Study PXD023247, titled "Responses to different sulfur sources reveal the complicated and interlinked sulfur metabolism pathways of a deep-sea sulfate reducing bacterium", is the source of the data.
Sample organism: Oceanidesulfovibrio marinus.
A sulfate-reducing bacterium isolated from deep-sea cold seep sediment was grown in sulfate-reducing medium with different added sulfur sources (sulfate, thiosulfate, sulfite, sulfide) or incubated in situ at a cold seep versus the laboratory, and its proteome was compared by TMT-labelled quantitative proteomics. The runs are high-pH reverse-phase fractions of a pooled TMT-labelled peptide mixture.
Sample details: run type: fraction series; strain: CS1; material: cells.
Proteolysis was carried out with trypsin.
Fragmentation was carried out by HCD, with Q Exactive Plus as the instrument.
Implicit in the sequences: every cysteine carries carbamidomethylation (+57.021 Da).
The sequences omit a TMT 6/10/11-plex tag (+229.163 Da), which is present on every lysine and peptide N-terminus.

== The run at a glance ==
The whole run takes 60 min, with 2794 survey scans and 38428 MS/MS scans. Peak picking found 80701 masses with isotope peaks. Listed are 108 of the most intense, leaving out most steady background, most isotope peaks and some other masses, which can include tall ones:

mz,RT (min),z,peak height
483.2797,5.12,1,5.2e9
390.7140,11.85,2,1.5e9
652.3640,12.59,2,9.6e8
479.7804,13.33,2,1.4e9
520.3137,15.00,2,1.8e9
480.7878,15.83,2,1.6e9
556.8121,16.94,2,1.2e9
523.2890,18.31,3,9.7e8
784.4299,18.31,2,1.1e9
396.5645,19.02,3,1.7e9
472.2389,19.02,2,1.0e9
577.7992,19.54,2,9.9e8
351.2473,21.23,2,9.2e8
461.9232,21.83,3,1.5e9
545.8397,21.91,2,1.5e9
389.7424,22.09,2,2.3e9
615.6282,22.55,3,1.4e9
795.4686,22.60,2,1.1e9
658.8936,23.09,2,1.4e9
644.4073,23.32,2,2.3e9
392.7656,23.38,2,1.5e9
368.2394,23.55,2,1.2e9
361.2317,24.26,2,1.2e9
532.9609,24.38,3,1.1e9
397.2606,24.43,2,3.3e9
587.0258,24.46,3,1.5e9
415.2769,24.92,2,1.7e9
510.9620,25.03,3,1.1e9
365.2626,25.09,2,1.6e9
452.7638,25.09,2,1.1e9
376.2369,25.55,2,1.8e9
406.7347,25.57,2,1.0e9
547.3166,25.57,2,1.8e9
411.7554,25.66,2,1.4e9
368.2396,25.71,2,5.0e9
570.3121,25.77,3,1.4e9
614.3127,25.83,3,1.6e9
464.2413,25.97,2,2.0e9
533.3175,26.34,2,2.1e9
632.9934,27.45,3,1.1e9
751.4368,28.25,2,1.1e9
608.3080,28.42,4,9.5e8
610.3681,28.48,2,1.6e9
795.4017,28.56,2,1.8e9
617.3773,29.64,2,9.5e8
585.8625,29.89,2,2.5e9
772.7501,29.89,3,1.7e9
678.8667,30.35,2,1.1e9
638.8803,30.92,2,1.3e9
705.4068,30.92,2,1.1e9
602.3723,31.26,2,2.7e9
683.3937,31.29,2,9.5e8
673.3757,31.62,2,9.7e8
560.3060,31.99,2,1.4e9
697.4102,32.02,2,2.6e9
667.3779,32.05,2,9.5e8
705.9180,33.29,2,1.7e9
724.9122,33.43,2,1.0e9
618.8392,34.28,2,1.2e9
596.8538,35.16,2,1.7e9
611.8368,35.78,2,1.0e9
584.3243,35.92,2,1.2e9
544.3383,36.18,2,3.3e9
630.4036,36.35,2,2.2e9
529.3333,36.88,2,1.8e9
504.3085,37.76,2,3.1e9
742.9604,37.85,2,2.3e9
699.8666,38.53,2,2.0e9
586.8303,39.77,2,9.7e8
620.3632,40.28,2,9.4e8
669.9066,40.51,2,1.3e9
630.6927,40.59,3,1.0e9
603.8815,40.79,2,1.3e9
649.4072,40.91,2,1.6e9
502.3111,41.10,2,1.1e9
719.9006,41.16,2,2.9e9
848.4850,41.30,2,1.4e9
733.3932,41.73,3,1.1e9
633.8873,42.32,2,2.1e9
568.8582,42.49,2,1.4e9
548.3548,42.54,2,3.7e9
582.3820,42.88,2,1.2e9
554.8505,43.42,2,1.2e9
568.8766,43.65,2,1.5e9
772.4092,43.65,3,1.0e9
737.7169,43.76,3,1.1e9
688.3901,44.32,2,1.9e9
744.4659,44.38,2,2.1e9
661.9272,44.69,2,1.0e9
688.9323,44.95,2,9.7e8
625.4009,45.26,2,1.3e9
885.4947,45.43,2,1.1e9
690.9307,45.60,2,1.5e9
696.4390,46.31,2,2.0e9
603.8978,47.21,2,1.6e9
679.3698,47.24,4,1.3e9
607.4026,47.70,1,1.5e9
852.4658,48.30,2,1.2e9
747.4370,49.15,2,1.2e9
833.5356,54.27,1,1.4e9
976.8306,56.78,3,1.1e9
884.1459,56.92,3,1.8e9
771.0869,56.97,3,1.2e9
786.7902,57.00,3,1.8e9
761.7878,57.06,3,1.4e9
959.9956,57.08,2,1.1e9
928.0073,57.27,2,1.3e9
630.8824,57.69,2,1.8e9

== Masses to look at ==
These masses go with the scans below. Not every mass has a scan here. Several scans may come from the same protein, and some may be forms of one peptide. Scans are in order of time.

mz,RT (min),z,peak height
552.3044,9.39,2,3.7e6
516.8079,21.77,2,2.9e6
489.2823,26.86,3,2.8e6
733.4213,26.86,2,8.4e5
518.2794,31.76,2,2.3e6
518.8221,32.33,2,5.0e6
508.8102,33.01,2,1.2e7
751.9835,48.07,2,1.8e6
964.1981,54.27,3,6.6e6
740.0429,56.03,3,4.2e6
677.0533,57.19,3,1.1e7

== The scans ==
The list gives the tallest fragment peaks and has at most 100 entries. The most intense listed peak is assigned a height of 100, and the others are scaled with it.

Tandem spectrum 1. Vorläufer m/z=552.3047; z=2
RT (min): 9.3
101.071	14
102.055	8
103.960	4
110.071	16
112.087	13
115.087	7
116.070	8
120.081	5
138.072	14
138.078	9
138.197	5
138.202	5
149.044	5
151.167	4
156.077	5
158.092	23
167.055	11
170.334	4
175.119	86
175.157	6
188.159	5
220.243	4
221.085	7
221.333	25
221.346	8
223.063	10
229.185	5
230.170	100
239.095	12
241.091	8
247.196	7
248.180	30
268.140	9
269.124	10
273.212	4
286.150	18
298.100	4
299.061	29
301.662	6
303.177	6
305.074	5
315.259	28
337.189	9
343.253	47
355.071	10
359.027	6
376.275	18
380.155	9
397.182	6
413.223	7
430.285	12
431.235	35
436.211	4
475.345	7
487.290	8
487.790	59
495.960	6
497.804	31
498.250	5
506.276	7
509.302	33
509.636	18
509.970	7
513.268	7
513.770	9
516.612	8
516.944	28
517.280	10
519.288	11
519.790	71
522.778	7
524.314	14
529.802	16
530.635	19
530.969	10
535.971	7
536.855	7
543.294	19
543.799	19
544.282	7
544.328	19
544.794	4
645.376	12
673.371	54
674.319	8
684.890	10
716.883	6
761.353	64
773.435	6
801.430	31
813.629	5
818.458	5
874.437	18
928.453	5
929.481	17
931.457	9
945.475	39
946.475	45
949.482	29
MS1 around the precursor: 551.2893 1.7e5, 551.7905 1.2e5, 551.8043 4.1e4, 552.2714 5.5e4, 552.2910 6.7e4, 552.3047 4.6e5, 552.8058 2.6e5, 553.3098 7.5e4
Sequence: LSGGEQQR [confident]
Protein: Cell division ATP-binding protein FtsE (DQK91_04035, A0A6P1ZNH4)
What each peak is: {"230.170": "intact tag", "175.119": "y1", "761.353": "y7", "673.371": "b5", "343.253": "b1", "431.235": "y3", "801.430": "b6", "315.259": "a1", "158.092": "y1-NH3", "543.799": "parent-H2O++ isotope", "544.328": "b4", "543.294": "parent-H2O++", "286.150": "y2-NH3", "929.481": "b7", "101.071": "Imm-Q", "112.087": "Imm-R-NH3", "645.376": "a5", "430.285": "b2", "674.319": "y6", "102.055": "Imm-E", "413.223": "y3-H2O", "773.435": "a6", "303.177": "y2"}

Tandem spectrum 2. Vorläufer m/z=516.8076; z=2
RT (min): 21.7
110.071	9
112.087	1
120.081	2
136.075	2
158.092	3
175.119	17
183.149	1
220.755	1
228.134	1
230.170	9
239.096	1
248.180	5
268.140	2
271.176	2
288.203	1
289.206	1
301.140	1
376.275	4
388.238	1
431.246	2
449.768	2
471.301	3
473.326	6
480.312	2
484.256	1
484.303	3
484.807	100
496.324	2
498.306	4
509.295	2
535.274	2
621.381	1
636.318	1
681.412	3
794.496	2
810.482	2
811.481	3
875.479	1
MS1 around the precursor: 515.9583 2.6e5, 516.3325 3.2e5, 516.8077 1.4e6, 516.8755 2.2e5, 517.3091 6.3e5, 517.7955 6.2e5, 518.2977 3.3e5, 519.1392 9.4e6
Sequence: SAM(+15.99)PLLR [fairly confident]
Protein: Cell division ATP-binding protein FtsE (DQK91_04035, A0A6P1ZNH4)
What each peak is: {"484.807": "parent-CH4SO++", "175.119": "y1", "230.170": "intact tag", "681.412": "b5-CH4SO", "158.092": "y1-NH3", "535.274": "b3", "271.176": "y2-NH3", "794.496": "b6-CH4SO", "388.238": "b2", "112.087": "Imm-R-NH3", "289.206": "a1", "288.203": "y2"}

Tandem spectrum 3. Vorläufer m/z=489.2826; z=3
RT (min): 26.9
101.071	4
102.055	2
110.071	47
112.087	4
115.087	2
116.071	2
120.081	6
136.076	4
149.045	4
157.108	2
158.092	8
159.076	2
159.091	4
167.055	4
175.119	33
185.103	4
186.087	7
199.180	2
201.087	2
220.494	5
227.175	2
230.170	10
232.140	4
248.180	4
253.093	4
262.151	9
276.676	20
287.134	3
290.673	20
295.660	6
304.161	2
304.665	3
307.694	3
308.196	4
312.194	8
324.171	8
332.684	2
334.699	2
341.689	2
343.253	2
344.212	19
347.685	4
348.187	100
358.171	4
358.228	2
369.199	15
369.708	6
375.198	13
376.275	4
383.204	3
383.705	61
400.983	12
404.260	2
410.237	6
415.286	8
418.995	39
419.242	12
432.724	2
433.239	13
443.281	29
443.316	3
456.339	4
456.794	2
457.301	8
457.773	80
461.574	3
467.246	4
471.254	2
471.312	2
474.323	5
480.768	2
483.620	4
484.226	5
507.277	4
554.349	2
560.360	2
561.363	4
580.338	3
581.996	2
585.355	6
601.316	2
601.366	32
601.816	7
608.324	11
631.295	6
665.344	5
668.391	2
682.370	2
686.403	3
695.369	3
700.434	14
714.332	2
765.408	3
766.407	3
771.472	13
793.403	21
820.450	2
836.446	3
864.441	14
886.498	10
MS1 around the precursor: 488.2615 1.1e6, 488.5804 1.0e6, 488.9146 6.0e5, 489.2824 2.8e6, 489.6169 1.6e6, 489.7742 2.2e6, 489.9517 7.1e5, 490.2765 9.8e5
Sequence: NVHDAVLLAER [confident]
Protein: ATP-binding cassette domain-containing protein (DQK91_08595, A0A6P1ZHH9)
What each peak is: {"348.187": "b4++", "383.705": "b5++", "110.071": "Imm-H", "175.119": "y1", "601.366": "y5", "443.281": "b2", "290.673": "b3++", "344.212": "b1", "700.434": "y6", "433.239": "b6++", "375.198": "y3", "771.472": "y7", "230.170": "intact tag", "886.498": "y8", "158.092": "y1-NH3", "415.286": "a2", "253.093": "internal HD", "358.171": "y3-NH3", "112.087": "Imm-R-NH3", "766.407": "b5", "580.338": "b3", "287.134": "y2-NH3", "695.369": "b4", "199.180": "internal LL-CO", "201.087": "internal AE", "304.161": "y2", "227.175": "internal LL", "471.254": "y4-NH3", "157.108": "y1-H2O", "102.055": "Imm-E"}
Another precursor seems to contribute: NLQTM(+15.99)FDHGR (3+, m/z 488.58): y2 232.140, y3 369.199, y4 484.226, b3 585.355, y5 631.295, b4 686.403

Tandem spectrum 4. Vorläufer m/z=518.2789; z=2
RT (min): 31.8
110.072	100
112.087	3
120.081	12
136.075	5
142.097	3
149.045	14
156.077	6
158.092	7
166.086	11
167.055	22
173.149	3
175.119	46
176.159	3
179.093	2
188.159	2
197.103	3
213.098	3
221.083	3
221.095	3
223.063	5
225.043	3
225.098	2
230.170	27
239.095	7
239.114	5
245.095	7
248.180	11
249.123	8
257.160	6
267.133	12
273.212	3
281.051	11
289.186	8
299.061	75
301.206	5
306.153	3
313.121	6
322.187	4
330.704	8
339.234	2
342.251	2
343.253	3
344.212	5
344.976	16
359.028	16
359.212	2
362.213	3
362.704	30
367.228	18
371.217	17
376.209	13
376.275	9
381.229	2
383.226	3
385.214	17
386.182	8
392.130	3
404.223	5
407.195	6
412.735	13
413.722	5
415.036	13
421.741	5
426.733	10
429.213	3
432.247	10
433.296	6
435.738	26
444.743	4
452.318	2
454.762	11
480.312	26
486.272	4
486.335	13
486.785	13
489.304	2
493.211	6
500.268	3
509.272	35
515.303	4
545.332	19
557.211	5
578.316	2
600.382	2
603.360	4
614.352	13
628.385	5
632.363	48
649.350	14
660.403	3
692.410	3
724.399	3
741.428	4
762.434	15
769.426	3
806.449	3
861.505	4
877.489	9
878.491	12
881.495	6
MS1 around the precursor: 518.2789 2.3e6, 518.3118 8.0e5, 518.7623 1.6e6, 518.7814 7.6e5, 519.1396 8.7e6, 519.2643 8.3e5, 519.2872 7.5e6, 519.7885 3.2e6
Sequence: AMLSHTF [fairly confident]
Protein: Uncharacterized protein (E8L03_06230, A0ABX6NKQ1)
What each peak is: {"110.072": "Imm-H", "632.363": "b4", "509.272": "parent-H2O++", "230.170": "intact tag", "435.738": "b6++", "545.332": "b3", "385.214": "b5++", "614.352": "b4-H2O", "376.209": "b5-H2O++", "267.133": "y2", "120.081": "Imm-F", "166.086": "y1", "426.733": "b6-H2O++", "432.247": "b2", "249.123": "y2-H2O", "386.182": "y3-H2O", "301.206": "b1", "741.428": "a5", "769.426": "b5", "273.212": "a1"}

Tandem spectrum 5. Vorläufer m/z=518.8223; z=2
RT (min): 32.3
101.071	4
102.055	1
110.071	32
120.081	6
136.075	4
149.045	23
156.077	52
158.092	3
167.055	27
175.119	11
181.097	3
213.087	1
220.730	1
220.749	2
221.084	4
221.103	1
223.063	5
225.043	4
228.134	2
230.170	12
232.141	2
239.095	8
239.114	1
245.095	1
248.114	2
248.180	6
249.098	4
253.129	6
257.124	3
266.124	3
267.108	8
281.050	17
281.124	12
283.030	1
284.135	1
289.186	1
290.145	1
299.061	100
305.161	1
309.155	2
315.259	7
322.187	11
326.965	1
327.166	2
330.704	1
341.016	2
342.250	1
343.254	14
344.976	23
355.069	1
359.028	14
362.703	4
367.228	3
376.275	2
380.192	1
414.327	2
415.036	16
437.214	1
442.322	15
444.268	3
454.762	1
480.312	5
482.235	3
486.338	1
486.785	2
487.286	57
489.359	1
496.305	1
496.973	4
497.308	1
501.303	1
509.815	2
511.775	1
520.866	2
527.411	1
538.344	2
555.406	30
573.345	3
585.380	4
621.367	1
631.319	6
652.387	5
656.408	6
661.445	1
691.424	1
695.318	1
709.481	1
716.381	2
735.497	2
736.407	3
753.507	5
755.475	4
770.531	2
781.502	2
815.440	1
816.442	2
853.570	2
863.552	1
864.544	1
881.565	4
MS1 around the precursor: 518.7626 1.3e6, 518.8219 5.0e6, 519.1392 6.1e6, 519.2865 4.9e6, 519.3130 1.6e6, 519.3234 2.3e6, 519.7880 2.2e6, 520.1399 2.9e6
Sequence: LVIPTQH [fairly confident]
Protein: Uncharacterized protein (E8L03_06230, A0ABX6NKQ1)
What each peak is: {"156.077": "y1", "110.071": "Imm-H", "555.406": "b3", "442.322": "b2", "343.254": "b1", "230.170": "intact tag", "267.108": "y2-NH3", "315.259": "a1", "753.507": "b5", "881.565": "b6", "101.071": "Imm-Q", "266.124": "y2-H2O", "482.235": "y4", "309.155": "internal PTQ-H2O", "735.497": "b5-H2O", "509.815": "parent-H2O++", "327.166": "internal PTQ", "853.570": "a6", "414.327": "a2", "284.135": "y2", "864.544": "b6-NH3", "527.411": "a3", "863.552": "b6-H2O"}

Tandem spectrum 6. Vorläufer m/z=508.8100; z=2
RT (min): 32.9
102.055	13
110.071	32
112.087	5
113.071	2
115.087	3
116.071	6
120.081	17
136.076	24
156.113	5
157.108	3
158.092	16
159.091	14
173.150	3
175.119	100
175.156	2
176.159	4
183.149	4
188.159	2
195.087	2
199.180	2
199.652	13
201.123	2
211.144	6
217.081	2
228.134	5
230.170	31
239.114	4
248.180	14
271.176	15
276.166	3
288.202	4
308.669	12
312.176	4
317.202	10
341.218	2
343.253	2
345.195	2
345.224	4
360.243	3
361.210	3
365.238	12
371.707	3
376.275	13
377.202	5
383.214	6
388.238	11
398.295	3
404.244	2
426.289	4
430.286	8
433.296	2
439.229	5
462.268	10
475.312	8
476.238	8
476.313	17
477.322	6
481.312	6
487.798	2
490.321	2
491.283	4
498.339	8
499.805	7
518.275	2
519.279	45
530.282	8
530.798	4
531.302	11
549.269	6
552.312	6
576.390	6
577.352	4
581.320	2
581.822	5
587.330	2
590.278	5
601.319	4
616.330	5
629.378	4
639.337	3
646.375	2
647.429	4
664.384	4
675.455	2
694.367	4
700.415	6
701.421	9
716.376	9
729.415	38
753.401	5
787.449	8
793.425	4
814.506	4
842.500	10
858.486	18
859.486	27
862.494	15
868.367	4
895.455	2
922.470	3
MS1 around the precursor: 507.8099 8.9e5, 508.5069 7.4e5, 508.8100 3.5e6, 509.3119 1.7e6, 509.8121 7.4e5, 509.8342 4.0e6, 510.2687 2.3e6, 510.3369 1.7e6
Compared with scan 2, the neutral mass is about 16.00 Da lighter. The peaks in common include scan 2's b2, y1 and y2. Moved by the same mass: that scan's b3 to 519.279.
Sequence: SAMPLLR [confident]
Protein: Cell division ATP-binding protein FtsE (DQK91_04035, A0A6P1ZNH4)
What each peak is: {"175.119": "y1", "519.279": "b3", "729.415": "b5", "230.170": "intact tag", "158.092": "y1-NH3", "271.176": "y2-NH3", "388.238": "b2", "317.202": "b1", "842.500": "b6", "701.421": "a5", "498.339": "y4", "499.805": "parent-H2O++", "481.312": "y4-NH3", "700.415": "y6", "616.330": "b4", "112.087": "Imm-R-NH3", "491.283": "a3", "288.202": "y2", "814.506": "a6", "629.378": "y5", "157.108": "y1-H2O", "360.243": "a2"}

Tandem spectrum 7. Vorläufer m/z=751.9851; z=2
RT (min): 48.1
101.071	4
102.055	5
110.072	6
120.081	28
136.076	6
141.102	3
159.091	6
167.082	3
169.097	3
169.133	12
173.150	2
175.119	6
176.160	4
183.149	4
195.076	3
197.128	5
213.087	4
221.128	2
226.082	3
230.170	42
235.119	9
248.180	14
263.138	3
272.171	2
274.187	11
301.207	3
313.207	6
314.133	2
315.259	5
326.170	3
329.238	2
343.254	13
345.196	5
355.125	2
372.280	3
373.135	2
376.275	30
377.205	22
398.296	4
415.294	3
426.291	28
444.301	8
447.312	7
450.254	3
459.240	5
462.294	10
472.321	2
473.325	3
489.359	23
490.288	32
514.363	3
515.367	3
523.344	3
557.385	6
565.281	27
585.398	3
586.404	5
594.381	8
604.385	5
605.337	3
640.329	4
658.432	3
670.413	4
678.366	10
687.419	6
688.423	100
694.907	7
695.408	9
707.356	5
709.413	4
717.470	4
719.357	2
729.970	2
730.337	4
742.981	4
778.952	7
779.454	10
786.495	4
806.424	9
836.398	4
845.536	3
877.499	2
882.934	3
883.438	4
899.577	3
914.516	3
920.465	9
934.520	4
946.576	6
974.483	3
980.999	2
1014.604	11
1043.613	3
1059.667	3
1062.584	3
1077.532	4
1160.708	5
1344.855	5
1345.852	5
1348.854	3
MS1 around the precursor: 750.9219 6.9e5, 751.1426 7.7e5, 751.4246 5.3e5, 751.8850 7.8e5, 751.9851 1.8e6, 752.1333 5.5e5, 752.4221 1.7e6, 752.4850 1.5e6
Sequence: LTITQLDIK [confident]
Protein: ATP-binding cassette domain-containing protein (DQK91_08595, A0A6P1ZHH9)
What each peak is: {"230.170": "intact tag", "376.275": "y1", "426.291": "b2-H2O", "489.359": "y2", "343.254": "b1", "1014.604": "b7", "444.301": "b2", "946.576": "y6", "557.385": "b3", "1160.708": "y8", "315.259": "a1", "604.385": "y3", "101.071": "Imm-Q", "717.470": "y4", "742.981": "parent-H2O++", "786.495": "b5", "1059.667": "y7", "658.432": "b4", "899.577": "b6", "845.536": "y5"}

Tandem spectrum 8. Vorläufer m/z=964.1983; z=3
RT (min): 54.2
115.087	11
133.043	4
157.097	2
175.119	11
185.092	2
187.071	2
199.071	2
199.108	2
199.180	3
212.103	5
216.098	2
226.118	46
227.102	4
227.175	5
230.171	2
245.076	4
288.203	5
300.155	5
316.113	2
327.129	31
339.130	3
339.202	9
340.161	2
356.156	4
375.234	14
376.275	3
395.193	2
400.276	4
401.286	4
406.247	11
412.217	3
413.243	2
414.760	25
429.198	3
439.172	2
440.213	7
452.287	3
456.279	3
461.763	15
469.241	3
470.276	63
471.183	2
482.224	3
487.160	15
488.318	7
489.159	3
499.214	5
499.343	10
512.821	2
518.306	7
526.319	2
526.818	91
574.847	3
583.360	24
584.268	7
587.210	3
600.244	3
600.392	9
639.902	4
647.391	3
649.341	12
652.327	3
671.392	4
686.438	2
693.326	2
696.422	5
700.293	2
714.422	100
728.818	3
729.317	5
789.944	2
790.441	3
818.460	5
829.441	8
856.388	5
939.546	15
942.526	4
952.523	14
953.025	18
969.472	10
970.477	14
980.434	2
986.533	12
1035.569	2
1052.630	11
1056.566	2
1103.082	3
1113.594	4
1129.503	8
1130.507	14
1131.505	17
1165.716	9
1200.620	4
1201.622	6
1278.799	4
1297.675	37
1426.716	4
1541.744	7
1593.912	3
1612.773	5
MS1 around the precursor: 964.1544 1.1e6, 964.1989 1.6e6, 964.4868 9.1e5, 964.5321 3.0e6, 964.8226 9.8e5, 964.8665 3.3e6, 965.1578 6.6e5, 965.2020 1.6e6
Sequence: AVVTNPQLLLADEPSGNLDPELSLR [confident]
Protein: Cell division ATP-binding protein FtsE (DQK91_04035, A0A6P1ZNH4)
What each peak is: {"1297.675": "y12", "939.546": "b7", "375.234": "y3", "649.341": "y12++", "175.119": "y1", "1052.630": "b8", "499.343": "b3", "1165.716": "b9", "339.202": "internal PQL", "600.392": "b4", "829.441": "y7", "1541.744": "y14", "488.318": "y4", "584.268": "internal PSGNLD", "440.213": "internal NLDP", "1612.773": "y15", "288.203": "y2", "300.155": "internal LAD", "696.422": "b5-H2O", "400.276": "b2", "942.526": "y8", "1426.716": "y13", "356.156": "internal PSGN", "1113.594": "y10", "1278.799": "b10", "1200.620": "y11", "429.198": "internal LADE", "1593.912": "b13", "452.287": "internal PQLL", "469.241": "internal PSGNL", "412.217": "internal VTNP", "340.161": "internal NPQ", "230.171": "intact tag", "1056.566": "y9", "316.113": "internal ADE"}

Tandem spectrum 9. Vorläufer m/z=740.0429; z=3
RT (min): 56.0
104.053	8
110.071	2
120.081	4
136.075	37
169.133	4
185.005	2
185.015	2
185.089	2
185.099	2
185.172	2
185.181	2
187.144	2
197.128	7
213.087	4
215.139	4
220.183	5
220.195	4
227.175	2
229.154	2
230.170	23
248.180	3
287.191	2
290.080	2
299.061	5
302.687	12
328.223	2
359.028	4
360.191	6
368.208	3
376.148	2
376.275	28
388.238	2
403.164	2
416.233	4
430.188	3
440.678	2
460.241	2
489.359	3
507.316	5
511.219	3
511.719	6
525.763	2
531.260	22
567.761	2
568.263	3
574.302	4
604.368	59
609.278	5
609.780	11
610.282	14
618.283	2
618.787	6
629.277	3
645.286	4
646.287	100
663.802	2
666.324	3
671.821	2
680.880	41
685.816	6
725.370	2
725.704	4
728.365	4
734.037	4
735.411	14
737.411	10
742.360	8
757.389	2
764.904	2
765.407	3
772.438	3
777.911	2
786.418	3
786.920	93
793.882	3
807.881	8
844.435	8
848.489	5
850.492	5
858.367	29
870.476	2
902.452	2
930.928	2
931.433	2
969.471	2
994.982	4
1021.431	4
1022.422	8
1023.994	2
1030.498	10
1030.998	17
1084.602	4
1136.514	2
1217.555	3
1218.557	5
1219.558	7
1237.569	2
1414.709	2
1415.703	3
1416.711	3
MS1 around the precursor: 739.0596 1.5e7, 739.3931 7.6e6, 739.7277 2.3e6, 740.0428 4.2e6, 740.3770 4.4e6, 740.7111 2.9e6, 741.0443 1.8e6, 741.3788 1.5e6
Sequence: unassigned

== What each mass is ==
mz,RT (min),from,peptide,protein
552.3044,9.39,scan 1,LSGGEQQR,Cell division ATP-binding protein FtsE (A0A6P1ZNH4)
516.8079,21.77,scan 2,SAM(+15.99)PLLR,Cell division ATP-binding protein FtsE (A0A6P1ZNH4)
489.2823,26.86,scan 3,NVHDAVLLAER,ATP-binding cassette domain-containing protein (A0A6P1ZHH9)
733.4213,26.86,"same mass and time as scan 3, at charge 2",NVHDAVLLAER,ATP-binding cassette domain-containing protein (A0A6P1ZHH9)
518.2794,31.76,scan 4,AMLSHTF,Uncharacterized protein (A0ABX6NKQ1)
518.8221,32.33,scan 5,LVIPTQH,Uncharacterized protein (A0ABX6NKQ1)
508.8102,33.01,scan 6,SAMPLLR,Cell division ATP-binding protein FtsE (A0A6P1ZNH4)
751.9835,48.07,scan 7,LTITQLDIK,ATP-binding cassette domain-containing protein (A0A6P1ZHH9)
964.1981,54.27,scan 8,AVVTNPQLLLADEPSGNLDPELSLR,Cell division ATP-binding protein FtsE (A0A6P1ZNH4)
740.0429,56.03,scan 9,unlabelled,-
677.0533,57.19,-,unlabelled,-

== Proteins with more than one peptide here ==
- Scans 1, 2, 6 and 8: 3 peptides of Cell division ATP-binding protein FtsE (DQK91_04035, A0A6P1ZNH4). These scans cover residues 81-87, 147-154 and 160-184 of its 248 residues.
- Scans 3 and 7: 2 peptides of ATP-binding cassette domain-containing protein (DQK91_08595, A0A6P1ZHH9). These scans cover residues 281-289 and 1041-1051 of its 1144 residues.
- Scans 4 and 5: 2 peptides of Uncharacterized protein (E8L03_06230, A0ABX6NKQ1). These scans cover residues 91-97 and 142-148 of its 390 residues.